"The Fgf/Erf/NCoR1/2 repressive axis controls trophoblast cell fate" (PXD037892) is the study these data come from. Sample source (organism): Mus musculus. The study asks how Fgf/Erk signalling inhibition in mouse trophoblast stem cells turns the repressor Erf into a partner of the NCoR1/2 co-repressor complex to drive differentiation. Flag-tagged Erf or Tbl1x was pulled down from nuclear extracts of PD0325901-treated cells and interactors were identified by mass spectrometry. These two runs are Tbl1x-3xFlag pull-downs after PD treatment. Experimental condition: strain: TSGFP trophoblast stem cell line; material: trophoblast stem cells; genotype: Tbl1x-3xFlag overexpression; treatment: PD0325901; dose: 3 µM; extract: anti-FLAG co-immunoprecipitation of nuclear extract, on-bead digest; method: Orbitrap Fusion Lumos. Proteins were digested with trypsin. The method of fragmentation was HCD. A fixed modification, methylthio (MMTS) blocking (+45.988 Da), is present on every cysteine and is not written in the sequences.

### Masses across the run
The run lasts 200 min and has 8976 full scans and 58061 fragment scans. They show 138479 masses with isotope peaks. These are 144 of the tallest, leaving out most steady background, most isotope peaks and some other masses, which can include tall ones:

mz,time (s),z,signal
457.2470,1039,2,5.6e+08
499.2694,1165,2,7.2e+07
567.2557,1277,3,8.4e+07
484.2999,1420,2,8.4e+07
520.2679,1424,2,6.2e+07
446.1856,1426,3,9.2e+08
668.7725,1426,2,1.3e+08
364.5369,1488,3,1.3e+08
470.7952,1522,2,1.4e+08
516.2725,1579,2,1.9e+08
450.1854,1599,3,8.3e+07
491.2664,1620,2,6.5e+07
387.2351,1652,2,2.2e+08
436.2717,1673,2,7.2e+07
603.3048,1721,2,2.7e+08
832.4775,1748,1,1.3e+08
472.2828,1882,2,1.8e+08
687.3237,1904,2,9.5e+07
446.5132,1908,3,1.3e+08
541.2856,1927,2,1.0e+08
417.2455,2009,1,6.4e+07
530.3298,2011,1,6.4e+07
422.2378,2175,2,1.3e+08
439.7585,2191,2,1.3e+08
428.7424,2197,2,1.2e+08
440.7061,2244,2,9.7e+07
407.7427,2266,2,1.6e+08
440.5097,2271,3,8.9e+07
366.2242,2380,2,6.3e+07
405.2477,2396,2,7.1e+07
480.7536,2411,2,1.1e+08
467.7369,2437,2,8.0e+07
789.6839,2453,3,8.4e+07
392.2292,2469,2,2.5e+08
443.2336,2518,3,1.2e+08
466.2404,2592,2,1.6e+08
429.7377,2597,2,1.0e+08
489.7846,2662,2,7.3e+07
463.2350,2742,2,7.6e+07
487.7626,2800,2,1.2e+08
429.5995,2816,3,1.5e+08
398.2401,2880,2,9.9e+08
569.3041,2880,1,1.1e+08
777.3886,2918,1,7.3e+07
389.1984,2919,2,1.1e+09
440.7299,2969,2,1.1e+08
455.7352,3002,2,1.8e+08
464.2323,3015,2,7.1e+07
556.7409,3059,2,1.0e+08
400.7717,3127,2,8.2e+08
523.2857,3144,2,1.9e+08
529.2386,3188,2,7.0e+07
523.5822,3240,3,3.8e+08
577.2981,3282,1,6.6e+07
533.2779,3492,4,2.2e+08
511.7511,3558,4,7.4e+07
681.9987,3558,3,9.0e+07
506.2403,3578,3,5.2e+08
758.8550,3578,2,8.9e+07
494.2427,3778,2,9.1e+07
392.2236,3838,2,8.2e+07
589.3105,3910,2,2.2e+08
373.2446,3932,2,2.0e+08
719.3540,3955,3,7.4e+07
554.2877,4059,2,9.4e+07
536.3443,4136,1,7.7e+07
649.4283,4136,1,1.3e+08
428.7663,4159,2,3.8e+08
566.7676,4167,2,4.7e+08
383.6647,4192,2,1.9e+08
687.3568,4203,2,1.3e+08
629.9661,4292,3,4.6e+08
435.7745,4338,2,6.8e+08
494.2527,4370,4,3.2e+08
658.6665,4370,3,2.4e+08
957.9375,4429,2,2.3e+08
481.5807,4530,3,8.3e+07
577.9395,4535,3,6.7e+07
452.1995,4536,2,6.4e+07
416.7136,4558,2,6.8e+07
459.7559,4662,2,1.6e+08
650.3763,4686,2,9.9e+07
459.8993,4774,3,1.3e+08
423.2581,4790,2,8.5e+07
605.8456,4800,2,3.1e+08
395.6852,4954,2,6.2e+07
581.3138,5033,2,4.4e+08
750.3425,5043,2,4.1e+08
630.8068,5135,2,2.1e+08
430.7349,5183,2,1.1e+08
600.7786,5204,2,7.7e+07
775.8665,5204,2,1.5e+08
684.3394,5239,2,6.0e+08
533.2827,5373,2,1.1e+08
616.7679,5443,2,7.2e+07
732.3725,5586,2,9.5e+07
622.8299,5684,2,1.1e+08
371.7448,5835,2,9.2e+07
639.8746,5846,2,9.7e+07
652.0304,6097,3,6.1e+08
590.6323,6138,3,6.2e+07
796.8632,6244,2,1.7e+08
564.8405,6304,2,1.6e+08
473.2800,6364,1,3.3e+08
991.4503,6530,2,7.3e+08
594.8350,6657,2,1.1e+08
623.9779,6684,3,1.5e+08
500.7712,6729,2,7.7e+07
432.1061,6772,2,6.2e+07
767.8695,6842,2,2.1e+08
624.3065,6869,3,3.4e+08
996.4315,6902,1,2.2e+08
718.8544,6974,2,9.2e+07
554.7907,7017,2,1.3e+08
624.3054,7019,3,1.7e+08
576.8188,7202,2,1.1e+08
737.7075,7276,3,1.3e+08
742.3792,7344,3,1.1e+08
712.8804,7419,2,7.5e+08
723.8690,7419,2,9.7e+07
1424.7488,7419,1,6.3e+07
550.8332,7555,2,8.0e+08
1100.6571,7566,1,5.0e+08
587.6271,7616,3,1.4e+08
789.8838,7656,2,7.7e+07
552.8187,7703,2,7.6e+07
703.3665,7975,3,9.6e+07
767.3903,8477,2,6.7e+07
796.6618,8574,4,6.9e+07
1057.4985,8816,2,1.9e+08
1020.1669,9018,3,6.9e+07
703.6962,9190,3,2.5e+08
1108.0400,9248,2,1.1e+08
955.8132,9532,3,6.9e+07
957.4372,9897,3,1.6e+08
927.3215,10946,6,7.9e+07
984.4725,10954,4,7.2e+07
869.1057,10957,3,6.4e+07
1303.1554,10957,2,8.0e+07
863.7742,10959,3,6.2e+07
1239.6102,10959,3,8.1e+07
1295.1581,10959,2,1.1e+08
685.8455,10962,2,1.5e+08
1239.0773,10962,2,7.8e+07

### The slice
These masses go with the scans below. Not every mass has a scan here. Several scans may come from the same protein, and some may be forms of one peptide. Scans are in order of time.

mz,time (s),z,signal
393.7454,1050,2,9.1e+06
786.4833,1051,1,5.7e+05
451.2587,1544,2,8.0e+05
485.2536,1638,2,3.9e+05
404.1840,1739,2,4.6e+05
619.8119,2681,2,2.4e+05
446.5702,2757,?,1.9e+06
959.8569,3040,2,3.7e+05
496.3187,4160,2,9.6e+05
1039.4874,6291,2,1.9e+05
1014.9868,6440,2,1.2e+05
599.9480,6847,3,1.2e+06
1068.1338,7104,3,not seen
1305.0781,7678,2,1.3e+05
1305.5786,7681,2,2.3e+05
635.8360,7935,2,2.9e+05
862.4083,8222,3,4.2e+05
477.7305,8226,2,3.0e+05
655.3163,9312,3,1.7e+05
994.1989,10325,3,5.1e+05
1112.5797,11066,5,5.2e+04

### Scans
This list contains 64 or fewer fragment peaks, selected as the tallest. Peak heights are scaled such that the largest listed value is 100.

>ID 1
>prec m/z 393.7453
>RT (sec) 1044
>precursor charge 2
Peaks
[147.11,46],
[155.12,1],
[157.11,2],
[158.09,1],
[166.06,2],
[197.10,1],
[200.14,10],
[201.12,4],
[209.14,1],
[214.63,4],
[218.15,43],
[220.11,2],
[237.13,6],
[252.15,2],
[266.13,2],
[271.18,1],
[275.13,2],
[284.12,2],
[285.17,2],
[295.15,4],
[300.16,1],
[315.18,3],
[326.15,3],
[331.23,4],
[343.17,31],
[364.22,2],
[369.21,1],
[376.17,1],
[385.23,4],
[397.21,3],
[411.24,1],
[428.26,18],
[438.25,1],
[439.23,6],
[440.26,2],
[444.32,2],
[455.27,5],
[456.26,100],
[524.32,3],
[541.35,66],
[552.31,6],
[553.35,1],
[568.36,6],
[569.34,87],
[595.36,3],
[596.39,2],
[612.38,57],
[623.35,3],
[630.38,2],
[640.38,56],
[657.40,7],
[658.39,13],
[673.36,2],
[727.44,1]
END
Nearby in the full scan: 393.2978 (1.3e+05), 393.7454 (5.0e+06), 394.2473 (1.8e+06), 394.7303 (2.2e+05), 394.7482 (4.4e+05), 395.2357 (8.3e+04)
Fragment matches: 147.11 y1; 218.15 y2; 331.23 y3; 444.32 y4; 630.38 y6; 343.17 b3; 456.26 b4; 569.34 b5; 285.17 b5^2; 640.38 b6; 200.14 y2-18; 201.12 y2-17; 197.10 b2-17; 326.15 b3-17; 438.25 b4-18; 439.23 b4-17; 552.31 b5-17; 623.35 b6-17; 315.18 a3; 428.26 a4; 541.35 a5; 612.38 a6; 385.23 precursor-17^2; 300.16 int(GEI)
First choice: RGEIIAK
Est. probability: 99%
Runners-up: none
Protein: Heterogeneous nuclear ribonucleoprotein M (Hnrnpm, Q9D0E1)

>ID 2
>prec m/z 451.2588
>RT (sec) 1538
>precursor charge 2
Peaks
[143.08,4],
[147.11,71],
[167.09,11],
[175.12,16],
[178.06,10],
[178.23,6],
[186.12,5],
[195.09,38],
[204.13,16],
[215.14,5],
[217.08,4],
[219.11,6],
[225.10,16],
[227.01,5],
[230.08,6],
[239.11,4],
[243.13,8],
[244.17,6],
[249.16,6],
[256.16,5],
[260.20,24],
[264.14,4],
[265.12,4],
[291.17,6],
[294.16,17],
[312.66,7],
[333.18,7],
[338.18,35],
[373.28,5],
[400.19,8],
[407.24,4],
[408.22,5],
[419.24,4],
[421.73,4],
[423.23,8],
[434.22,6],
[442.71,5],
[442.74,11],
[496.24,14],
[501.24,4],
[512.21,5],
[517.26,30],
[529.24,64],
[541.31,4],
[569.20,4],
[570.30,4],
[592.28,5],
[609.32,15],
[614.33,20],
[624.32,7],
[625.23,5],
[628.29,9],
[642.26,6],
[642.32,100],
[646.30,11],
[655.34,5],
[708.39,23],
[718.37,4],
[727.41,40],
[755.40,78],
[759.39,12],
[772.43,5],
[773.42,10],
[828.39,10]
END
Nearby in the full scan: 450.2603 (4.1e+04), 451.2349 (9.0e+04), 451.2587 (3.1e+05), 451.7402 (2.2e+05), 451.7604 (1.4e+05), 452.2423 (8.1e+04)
Fragment matches: 147.11 y1; 260.20 y2; 373.28 y3; 400.19 b3; 529.24 b4; 265.12 b4^2; 642.32 b5; 755.40 b6; 512.21 b4-17; 501.24 a4; 614.33 a5; 727.41 a6; 442.74 precursor-17^2; 215.14 int(EL-28); 243.13 int(EL)
First choice: RNEELLK
Est. probability: 75%
Runners-up: none
Protein: Structural maintenance of chromosomes protein 6 (Smc6, Q924W5) (or a close relative), if the peptide is right

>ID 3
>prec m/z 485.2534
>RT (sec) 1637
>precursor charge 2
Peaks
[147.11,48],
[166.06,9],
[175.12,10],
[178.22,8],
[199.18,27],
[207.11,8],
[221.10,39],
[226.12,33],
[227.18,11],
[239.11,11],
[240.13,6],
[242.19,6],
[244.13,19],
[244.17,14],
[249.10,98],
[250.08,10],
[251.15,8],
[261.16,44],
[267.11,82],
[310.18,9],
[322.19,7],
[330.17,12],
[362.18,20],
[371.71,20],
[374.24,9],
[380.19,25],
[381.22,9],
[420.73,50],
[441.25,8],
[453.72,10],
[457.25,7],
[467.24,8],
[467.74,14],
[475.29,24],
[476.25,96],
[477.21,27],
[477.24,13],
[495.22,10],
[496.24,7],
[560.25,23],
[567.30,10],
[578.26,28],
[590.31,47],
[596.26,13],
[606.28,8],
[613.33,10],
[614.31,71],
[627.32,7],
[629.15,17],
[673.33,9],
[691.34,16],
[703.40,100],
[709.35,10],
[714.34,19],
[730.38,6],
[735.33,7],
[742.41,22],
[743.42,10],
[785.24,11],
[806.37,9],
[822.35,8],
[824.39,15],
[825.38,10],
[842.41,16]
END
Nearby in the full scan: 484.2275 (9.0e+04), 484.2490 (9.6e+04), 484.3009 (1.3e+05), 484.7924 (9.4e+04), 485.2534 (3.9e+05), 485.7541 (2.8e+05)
Fragment matches: 147.11 y1; 261.16 y2; 374.24 y3; 475.29 y4; 590.31 y5; 703.40 y6; 420.73 y7^2; 267.11 b2; 380.19 b3; 495.22 b4; 596.26 b5; 709.35 b6; 244.13 y2-17; 249.10 b2-18; 362.18 b3-18; 477.21 b4-18; 578.26 b5-18; 691.34 b6-18; 806.37 b7-17; 239.11 a2; 476.25 precursor-18^2; 251.15 int(HL); 330.17 int(LDT)
First choice: EHLDTLNK
Est. probability: 99%
Runners-up: none
Protein: Structural maintenance of chromosomes protein 6 (Smc6, Q924W5)

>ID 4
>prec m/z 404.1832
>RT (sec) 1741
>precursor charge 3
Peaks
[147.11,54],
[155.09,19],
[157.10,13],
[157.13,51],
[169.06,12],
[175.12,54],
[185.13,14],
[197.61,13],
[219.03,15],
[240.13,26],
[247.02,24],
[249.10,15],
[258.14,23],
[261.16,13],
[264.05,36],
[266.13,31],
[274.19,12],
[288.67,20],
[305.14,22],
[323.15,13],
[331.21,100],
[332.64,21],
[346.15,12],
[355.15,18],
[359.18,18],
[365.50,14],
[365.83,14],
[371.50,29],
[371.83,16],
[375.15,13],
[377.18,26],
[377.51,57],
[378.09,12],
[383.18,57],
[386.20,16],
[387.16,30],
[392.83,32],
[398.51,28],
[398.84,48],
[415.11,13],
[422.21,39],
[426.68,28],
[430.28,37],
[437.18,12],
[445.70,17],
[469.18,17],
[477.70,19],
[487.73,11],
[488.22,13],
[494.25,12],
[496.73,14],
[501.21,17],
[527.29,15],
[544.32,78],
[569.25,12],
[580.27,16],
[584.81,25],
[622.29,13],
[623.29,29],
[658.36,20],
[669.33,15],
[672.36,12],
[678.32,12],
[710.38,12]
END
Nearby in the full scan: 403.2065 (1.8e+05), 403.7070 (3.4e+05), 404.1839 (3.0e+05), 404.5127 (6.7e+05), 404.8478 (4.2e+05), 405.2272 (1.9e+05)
Fragment matches: nothing assigned
First choice: no peptide assigned

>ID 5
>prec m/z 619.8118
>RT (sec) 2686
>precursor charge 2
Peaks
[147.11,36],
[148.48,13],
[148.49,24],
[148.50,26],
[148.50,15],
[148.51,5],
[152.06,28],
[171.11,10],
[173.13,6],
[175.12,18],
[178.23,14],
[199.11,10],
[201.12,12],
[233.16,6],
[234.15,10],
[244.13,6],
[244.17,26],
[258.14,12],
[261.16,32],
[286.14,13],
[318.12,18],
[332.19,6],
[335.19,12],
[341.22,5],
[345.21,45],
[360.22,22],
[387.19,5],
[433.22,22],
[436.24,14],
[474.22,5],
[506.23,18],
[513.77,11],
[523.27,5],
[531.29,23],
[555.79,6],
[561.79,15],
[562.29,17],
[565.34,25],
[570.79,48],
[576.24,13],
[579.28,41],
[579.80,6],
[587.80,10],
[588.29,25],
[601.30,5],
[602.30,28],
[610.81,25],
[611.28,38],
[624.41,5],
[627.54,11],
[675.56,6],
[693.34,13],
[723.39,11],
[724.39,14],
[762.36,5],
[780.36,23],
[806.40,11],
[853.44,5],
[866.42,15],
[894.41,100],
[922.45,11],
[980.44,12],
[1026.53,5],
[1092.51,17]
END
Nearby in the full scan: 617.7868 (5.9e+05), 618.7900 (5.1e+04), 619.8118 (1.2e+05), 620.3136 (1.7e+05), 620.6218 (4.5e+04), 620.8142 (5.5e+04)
Fragment matches: 147.11 y1; 345.21 y3; 806.40 y7; 433.22 b3; 693.34 b5; 780.36 b6; 894.41 b7; 1092.51 b9; 762.36 b6-18; 866.42 a7
First choice: RFEPYSNPTK
Est. probability: 95%
Runners-up: none
Protein: Heterogeneous nuclear ribonucleoprotein M (Hnrnpm, Q9D0E1)

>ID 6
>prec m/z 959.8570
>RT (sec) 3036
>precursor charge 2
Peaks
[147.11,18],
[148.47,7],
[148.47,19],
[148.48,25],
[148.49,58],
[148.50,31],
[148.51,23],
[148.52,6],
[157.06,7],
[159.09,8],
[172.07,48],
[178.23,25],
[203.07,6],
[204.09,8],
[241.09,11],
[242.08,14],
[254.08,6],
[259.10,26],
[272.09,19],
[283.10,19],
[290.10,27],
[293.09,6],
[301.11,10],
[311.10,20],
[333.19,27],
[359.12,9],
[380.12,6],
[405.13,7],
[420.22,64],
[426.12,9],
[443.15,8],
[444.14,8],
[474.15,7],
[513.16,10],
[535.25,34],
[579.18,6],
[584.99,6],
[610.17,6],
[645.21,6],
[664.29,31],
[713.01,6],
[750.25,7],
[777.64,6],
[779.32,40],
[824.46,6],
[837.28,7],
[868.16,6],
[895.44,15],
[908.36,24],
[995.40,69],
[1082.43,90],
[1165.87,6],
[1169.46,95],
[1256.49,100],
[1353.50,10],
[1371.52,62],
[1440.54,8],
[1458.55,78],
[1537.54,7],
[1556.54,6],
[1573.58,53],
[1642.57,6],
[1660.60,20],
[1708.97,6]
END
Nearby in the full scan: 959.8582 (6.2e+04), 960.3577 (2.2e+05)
Fragment matches: 147.11 y1; 333.19 y2; 420.22 y3; 535.25 y4; 664.29 y5; 779.32 y6; 908.36 y7; 995.40 y8; 1082.43 y9; 1169.46 y10; 1256.49 y11; 1371.52 y12; 1458.55 y13; 1573.58 y14; 1660.60 y15; 172.07 b2; 259.10 b3; 750.25 b8; 837.28 b9; 1353.50 y12-18; 1440.54 y13-18; 1556.54 y14-17; 241.09 b3-18; 242.08 b3-17; 443.15 b5-18; 444.14 b5-17; 645.21 b7-18; 203.07 int(SD); 272.09 int(SSD-18); 290.10 int(SSD); 405.13 int(SDSD); 159.09 Imm-W
First choice: GNSSDSDSSSSEDEDSWK
Est. probability: 99%
Runners-up: none
Protein: pre-rRNA 2'-O-ribose RNA methyltransferase FTSJ3 (Ftsj3, Q9DBE9)

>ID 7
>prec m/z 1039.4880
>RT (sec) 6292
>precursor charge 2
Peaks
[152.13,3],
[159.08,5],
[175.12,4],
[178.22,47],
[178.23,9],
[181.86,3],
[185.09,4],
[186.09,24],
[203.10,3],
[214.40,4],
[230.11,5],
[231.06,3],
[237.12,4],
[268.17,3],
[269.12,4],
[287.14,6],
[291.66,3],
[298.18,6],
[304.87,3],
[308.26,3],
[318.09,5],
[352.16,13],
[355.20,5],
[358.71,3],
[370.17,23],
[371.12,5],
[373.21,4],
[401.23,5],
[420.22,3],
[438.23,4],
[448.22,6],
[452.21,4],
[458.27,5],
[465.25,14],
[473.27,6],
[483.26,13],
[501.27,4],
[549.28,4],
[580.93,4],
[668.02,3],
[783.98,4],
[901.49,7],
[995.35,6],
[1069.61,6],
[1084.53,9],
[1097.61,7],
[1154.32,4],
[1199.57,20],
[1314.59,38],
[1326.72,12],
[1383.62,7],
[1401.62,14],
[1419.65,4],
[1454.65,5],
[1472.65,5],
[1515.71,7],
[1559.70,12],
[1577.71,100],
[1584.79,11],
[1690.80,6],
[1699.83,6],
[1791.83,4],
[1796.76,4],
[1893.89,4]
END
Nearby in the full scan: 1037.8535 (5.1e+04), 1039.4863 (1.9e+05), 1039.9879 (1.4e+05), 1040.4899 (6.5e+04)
Fragment matches: 1577.71 y14; 1690.80 y15; 1791.83 y16; 186.09 b2; 287.14 b3; 501.27 b5; 901.49 b8; 1097.61 b10; 1326.72 b12; 1584.79 b14; 1699.83 b15; 159.08 y2-18; 1559.70 y14-18; 269.12 b3-18; 370.17 b4-18; 483.26 b5-18; 473.27 a5; 1069.61 a10; 185.09 int(TT-18); 203.10 int(TT); 230.11 int(QT); 231.06 int(DD); 298.18 int(PVT); 318.09 int(DDS); 401.23 int(PFR)
First choice: GQTTLPFRPVTQEEDDSAS
Est. probability: 99%
Runners-up: none
Protein: Structural maintenance of chromosomes protein 6 (Smc6, Q924W5)

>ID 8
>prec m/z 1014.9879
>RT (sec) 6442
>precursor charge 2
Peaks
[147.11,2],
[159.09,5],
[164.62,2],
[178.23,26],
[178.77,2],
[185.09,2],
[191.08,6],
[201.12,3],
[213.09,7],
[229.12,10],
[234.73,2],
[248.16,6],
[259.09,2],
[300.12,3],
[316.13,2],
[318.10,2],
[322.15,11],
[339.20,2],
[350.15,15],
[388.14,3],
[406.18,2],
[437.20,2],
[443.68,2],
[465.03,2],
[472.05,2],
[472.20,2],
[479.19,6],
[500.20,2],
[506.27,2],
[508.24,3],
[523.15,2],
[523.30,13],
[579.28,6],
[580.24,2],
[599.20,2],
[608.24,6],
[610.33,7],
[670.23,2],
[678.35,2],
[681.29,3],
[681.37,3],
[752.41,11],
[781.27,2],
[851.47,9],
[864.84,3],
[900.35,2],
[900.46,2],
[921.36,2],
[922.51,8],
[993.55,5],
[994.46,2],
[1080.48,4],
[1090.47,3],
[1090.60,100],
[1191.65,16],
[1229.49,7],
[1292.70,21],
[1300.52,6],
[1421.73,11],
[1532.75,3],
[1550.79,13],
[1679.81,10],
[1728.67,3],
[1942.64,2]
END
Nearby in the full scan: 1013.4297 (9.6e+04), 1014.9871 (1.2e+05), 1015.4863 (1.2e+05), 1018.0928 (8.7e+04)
Fragment matches: 523.30 y5; 610.33 y6; 681.37 y7; 752.41 y8; 851.47 y9; 922.51 y10; 993.55 y11; 1090.60 y12; 1191.65 y13; 1292.70 y14; 1421.73 y15; 1550.79 y16; 1679.81 y17; 350.15 b2; 479.19 b3; 608.24 b4; 506.27 y5-17; 921.36 b7-18; 322.15 a2; 580.24 a4; 185.09 int(SP); 259.09 int(EE); 316.13 int(WE); 339.20 int(PAAV); 388.14 int(EEE); 159.09 Imm-W
First choice: YWEEETTPAAVAASPGPPR
Est. probability: 99%
Runners-up: none
Protein: a variant or close relative of WD repeat-containing protein 46 (Wdr46, Q9Z0H1)

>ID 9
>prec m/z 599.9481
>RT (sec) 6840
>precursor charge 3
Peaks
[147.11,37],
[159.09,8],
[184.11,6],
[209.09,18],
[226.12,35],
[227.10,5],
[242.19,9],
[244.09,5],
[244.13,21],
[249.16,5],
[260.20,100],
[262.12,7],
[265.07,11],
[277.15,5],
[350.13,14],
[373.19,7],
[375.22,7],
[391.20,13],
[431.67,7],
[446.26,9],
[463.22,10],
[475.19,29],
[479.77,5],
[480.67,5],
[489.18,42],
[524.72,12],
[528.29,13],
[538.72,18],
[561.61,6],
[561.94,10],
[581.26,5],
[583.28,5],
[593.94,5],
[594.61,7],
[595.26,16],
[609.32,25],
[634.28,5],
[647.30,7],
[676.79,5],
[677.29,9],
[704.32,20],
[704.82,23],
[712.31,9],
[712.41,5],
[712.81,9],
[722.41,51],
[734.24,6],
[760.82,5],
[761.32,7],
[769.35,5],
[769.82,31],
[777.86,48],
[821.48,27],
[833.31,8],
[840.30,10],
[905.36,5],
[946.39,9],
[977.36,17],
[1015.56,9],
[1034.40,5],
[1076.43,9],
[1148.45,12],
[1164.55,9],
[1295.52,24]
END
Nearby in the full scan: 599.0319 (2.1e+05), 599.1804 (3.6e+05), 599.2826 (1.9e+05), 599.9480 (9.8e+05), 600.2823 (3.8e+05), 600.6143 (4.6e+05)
Fragment matches: 147.11 y1; 260.20 y2; 375.22 y3; 446.26 y4; 609.32 y5; 722.41 y6; 821.48 y7; 479.77 y8^2; 1015.56 y9; 1164.55 y10; 647.30 y11^2; 704.32 y12^2; 777.86 y13^2; 561.61 y14^3; 244.13 b2; 391.20 b3; 634.28 b5; 840.30 b7; 977.36 b8; 489.18 b8^2; 1076.43 b9; 538.72 b9^2; 595.26 b10^2; 676.79 b11^2; 712.31 b12^2; 769.82 b13^2; 242.19 y2-18; 769.35 y13-17^2; 226.12 b2-18; 227.10 b2-17; 373.19 b3-18; 480.67 b8-17^2; 760.82 b13-18^2; 761.32 b13-17^2; 593.94 precursor-18^3; 244.09 int(NE); 249.16 int(LY-28); 262.12 int(FN); 277.15 int(LY); 350.13 int(YAD); 463.22 int(LYAD); 561.94 y14^3 isotope; 704.82 y12^2 isotope; 712.81 b12^2 isotope
First choice: DKFNECGHVLYADIK
Est. probability: 99%
Runners-up: none
Protein: Heterogeneous nuclear ribonucleoprotein M (Hnrnpm, Q9D0E1)

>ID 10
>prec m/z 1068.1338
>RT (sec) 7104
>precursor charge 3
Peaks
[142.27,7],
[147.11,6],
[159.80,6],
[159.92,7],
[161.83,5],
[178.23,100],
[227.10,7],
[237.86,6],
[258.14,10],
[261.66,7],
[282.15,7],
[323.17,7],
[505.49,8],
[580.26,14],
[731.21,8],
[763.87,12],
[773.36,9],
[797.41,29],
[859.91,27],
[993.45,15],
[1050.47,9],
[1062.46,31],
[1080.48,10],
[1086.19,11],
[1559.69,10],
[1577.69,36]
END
Fragment matches: nothing assigned
First choice: no peptide assigned

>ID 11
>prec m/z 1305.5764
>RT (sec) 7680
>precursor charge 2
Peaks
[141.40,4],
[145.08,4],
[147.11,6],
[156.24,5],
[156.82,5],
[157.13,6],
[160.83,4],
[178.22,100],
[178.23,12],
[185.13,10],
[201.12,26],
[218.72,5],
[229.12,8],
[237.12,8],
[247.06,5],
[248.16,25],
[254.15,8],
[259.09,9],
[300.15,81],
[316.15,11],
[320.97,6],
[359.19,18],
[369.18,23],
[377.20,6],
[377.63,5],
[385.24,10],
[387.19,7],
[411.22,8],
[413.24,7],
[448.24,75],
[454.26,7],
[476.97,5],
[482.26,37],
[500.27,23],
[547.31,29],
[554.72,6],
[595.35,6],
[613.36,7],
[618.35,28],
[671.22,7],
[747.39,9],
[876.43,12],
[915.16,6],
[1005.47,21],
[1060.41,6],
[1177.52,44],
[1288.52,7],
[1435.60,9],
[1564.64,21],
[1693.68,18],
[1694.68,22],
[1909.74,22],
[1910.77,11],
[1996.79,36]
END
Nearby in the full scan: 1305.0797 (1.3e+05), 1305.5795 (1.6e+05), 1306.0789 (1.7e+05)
Fragment matches: 147.11 y1; 248.16 y2; 377.20 y3; 448.24 y4; 547.31 y5; 618.35 y6; 747.39 y7; 876.43 y8; 1005.47 y9; 1177.52 y11; 1435.60 y13; 1564.64 y14; 1693.68 y15; 1996.79 y18; 185.13 b2; 300.15 b3; 413.24 b4; 500.27 b5; 613.36 b6; 359.19 y3-18; 482.26 b5-18; 157.13 a2; 385.24 a4; 201.12 int(IS); 229.12 int(LD); 259.09 int(EE); 316.15 int(DIS); 1694.68 y15 isotope
First choice: ALDISLSSEEEEEGDEEEAVAETK via the M+1 peak
Est. probability: 99%
Runners-up: none
Protein: pre-rRNA 2'-O-ribose RNA methyltransferase FTSJ3 (Ftsj3, Q9DBE9)

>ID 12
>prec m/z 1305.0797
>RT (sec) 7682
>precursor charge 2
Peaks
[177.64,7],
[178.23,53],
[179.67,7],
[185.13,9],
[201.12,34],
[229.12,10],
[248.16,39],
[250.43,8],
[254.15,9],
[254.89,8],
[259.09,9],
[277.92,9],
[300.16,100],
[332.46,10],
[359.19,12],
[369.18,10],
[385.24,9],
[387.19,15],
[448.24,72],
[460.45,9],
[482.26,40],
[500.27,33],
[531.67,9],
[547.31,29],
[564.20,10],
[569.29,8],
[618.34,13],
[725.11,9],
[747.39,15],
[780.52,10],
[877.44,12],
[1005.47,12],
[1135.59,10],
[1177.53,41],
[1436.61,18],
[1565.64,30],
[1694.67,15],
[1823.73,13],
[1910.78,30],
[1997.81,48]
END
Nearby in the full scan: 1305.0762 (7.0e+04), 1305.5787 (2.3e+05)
Fragment matches: 248.16 y2; 448.24 y4; 547.31 y5; 618.34 y6; 747.39 y7; 1005.47 y9; 1177.53 y11; 185.13 b2; 300.16 b3; 500.27 b5; 359.19 y3-18; 482.26 b5-18; 201.12 int(IS); 229.12 int(LD); 259.09 int(EE)
First choice: ALDISLSSEEEEEGDEEEAVAETK
Est. probability: 85%
Runners-up: none
Protein: pre-rRNA 2'-O-ribose RNA methyltransferase FTSJ3 (Ftsj3, Q9DBE9)

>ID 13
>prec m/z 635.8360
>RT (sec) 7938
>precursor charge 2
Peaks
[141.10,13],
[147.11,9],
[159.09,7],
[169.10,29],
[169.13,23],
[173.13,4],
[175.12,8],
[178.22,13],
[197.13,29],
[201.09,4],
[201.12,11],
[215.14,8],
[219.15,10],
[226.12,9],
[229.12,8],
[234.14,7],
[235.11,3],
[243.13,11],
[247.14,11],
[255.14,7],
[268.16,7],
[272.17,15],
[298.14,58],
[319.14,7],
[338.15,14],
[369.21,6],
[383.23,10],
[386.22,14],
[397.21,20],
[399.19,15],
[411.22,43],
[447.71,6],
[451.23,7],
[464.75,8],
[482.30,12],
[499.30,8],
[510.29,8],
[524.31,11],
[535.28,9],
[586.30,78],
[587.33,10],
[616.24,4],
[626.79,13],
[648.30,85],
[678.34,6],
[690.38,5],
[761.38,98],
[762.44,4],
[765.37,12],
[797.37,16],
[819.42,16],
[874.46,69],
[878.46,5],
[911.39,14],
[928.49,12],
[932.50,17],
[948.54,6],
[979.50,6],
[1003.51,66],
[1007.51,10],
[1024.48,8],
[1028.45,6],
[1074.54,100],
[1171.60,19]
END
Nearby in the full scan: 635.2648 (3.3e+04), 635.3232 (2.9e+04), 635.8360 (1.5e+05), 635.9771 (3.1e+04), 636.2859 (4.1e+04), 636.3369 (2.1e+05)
Fragment matches: 175.12 y1; 272.17 y2; 386.22 y3; 499.30 y4; 648.30 y5; 761.38 y6; 874.46 y7; 1003.51 y8; 1074.54 y9; 1171.60 y10; 586.30 y10^2; 197.13 b2; 268.16 b3; 397.21 b4; 510.29 b5; 255.14 y2-17; 169.13 a2; 369.21 a4; 482.30 a5; 141.10 int(PA-28); 169.10 int(PA); 201.09 int(AE); 215.14 int(EL-28); 243.13 int(EL); 298.14 int(PAE); 411.22 int(PAEL); 524.31 int(PAELI)
First choice: VPAELICLNPR
Est. probability: 99%
Runners-up: none
Protein: WD repeat-containing protein 46 (Wdr46, Q9Z0H1)

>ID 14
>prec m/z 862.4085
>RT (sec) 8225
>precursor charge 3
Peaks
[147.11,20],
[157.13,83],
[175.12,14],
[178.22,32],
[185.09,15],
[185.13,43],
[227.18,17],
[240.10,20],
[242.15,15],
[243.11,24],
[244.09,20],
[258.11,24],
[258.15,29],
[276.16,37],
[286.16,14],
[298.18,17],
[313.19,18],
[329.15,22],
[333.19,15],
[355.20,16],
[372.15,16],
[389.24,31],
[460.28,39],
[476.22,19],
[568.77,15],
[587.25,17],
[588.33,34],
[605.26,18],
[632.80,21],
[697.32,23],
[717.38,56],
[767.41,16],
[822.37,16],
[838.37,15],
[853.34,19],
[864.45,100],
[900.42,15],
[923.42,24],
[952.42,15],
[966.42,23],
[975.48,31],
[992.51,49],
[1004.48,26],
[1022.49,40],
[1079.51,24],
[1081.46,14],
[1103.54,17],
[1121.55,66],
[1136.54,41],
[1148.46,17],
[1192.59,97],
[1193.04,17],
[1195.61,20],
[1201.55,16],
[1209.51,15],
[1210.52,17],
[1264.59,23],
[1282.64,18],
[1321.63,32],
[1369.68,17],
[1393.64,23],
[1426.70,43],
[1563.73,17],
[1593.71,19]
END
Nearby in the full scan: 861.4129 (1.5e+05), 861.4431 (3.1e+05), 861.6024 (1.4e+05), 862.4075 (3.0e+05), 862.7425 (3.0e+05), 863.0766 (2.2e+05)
Fragment matches: 147.11 y1; 276.16 y2; 389.24 y3; 460.28 y4; 588.33 y5; 717.38 y6; 864.45 y7; 992.51 y8; 1121.55 y9; 1192.59 y10; 1321.63 y11; 1563.73 y13; 1079.51 y18^2; 185.13 b2; 313.19 b3; 822.37 b7; 923.42 b8; 1022.49 b9; 1136.54 b10; 568.77 b10^2; 1264.59 b11; 632.80 b11^2; 1393.64 b12; 697.32 b12^2; 1593.71 b14; 258.15 y2-18; 286.16 y5-17^2; 975.48 y8-17; 1103.54 y9-18; 1004.48 b9-18; 157.13 a2; 240.10 int(QE-18); 242.15 int(LQ); 243.11 int(NQ); 244.09 int(QD); 258.11 int(QE); 329.15 int(QEA); 372.15 int(QDQ); 476.22 int(AEQF)
First choice: ALQDQEHTVNQEAEQFEQAIEK
Est. probability: 99%
Runners-up: none
Protein: Structural maintenance of chromosomes protein 6 (Smc6, Q924W5)

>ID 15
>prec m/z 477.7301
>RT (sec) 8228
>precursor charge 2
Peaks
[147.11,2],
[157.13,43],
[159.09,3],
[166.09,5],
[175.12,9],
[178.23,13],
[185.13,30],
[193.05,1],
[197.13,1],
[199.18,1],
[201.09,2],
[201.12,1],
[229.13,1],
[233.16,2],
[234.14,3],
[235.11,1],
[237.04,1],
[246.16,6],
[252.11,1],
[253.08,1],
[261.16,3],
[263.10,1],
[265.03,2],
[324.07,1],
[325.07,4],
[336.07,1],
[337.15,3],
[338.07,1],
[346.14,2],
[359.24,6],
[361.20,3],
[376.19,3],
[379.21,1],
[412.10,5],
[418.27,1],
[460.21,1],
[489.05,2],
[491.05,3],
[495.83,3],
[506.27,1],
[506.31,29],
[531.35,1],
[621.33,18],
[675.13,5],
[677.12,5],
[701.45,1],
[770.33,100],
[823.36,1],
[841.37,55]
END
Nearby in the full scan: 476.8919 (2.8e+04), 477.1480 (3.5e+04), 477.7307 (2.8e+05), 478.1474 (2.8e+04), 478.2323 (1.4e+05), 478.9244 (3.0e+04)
Fragment matches: 175.12 y1; 246.16 y2; 359.24 y3; 506.31 y4; 621.33 y5; 770.33 y6; 841.37 y7; 185.13 b2; 229.13 y2-17; 823.36 y7-18; 157.13 a2; 233.16 int(FL-28); 235.11 int(DF-28); 237.04 int(CD-28); 261.16 int(FL); 263.10 int(DF); 265.03 int(CD); 336.07 int(ACD); 376.19 int(DFL); 412.10 int(CDF)
First choice: LACDFLAR
Est. probability: 99%
Runners-up: none
Protein: pre-rRNA 2'-O-ribose RNA methyltransferase FTSJ3 (Ftsj3, Q9DBE9)

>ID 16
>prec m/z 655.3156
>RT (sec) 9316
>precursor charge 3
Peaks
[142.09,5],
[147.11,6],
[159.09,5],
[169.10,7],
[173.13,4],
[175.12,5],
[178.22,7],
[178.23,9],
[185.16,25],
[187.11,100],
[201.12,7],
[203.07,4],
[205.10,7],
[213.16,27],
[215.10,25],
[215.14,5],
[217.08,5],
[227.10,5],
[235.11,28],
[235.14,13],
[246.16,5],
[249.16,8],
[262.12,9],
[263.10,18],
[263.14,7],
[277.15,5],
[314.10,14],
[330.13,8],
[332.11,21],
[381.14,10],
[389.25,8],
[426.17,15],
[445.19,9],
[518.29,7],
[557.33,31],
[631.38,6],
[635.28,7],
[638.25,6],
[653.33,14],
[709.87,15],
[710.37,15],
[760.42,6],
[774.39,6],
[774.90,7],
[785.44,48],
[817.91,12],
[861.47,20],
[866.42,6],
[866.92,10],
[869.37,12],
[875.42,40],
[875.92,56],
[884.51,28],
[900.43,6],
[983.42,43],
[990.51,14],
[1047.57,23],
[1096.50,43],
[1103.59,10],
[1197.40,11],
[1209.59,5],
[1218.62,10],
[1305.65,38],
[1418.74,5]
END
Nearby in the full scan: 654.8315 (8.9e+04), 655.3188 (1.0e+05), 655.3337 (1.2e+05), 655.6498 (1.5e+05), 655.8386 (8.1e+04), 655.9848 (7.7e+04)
Fragment matches: 147.11 y1; 389.25 y3; 518.29 y4; 631.38 y5; 760.42 y6; 861.47 y7; 990.51 y8; 1103.59 y9; 1218.62 y10; 1305.65 y11; 653.33 y11^2; 1418.74 y12; 709.87 y12^2; 774.39 y13^2; 817.91 y14^2; 875.42 y15^2; 215.10 b2; 330.13 b3; 866.42 y15-18^2; 187.11 a2; 314.10 int(DSE-18); 332.11 int(DSE); 445.19 int(DSEI); 710.37 y12^2 isotope; 774.90 y13^2 isotope; 866.92 y15-18^2 isotope; 875.92 y15^2 isotope
First choice: DVDSEISDLETEIENKK
Est. probability: 99%
Runners-up: none
Protein: Structural maintenance of chromosomes protein 6 (Smc6, Q924W5)

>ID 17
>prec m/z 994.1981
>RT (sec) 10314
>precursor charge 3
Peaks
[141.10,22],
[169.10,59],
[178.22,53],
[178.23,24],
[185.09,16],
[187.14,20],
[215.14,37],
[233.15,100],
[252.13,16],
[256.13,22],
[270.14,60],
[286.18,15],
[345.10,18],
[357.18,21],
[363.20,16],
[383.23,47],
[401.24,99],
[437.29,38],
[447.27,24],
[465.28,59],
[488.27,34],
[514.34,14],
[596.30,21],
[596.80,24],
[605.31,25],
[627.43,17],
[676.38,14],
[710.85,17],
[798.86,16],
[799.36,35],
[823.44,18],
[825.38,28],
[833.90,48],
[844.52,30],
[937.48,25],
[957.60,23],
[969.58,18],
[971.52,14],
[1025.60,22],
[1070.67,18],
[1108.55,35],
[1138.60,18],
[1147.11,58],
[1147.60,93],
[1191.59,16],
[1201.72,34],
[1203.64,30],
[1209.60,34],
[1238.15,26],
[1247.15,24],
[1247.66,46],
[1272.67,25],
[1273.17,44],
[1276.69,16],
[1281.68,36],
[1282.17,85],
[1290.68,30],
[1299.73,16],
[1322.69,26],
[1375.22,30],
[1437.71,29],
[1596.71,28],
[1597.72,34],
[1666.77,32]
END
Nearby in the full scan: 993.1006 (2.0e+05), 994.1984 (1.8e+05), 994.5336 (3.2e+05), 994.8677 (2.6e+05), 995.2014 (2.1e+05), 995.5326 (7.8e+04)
Fragment matches: nothing assigned
First choice: unknown

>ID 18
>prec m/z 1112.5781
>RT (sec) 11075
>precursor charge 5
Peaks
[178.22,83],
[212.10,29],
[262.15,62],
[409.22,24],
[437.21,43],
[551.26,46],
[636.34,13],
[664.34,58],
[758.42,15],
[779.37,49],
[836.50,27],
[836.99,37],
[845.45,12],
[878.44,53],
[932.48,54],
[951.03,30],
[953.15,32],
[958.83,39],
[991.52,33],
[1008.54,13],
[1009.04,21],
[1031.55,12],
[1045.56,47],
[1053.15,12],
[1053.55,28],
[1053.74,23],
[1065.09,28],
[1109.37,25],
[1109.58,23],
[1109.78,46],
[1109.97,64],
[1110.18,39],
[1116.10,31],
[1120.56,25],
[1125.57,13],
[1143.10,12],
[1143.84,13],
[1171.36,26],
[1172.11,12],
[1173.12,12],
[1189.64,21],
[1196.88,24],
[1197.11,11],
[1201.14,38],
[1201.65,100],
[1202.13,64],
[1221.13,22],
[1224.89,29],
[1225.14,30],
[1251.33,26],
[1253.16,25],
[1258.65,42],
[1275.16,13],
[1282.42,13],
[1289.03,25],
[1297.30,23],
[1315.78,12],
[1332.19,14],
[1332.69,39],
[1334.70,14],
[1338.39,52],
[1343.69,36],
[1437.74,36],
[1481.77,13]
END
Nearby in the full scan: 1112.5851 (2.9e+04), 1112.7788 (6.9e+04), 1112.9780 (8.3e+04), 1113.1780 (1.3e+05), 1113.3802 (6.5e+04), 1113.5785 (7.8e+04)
Fragment matches: nothing assigned
First choice: not identified

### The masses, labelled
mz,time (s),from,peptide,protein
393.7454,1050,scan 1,RGEIIAK,Hnrnpm
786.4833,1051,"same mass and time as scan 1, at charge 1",RGEIIAK,Hnrnpm
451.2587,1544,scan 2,RNEELLK (uncertain),"Smc6 (or a close relative), if the peptide is right"
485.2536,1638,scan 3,EHLDTLNK,Smc6
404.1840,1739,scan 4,unknown,-
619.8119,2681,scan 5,RFEPYSNPTK,Hnrnpm
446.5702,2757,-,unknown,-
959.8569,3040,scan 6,GNSSDSDSSSSEDEDSWK,Ftsj3
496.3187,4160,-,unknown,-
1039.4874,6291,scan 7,GQTTLPFRPVTQEEDDSAS,Smc6
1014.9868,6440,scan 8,YWEEETTPAAVAASPGPPR,a variant or close relative of Wdr46
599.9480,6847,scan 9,DKFNECGHVLYADIK,Hnrnpm
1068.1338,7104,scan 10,unknown,-
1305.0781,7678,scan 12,ALDISLSSEEEEEGDEEEAVAETK,Ftsj3
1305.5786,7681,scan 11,ALDISLSSEEEEEGDEEEAVAETK via the M+1 peak,Ftsj3
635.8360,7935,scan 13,VPAELICLNPR,Wdr46
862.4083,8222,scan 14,ALQDQEHTVNQEAEQFEQAIEK,Smc6
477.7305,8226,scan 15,LACDFLAR,Ftsj3
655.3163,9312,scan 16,DVDSEISDLETEIENKK,Smc6
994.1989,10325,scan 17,unknown,-
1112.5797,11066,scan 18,unknown,-

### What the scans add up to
- Scans 1, 5 and 9: 3 peptides of Heterogeneous nuclear ribonucleoprotein M (Hnrnpm, Q9D0E1). These scans cover residues 59-68, 381-387 and 670-684 of its 729 residues.
- Scans 3, 7, 14 and 16: 4 peptides of Structural maintenance of chromosomes protein 6 (Smc6, Q924W5). These scans cover residues 425-446, 669-685, 830-837 and 1079-1097 of its 1097 residues. Scan 2 may belong here too.
- Scans 6, 11, 12 and 15: 3 peptides of pre-rRNA 2'-O-ribose RNA methyltransferase FTSJ3 (Ftsj3, Q9DBE9). These scans cover residues 143-150, 329-352 and 605-622 of its 838 residues.
- Scans 8 and 13: 2 peptides of WD repeat-containing protein 46 (Wdr46, Q9Z0H1) or of its close relatives.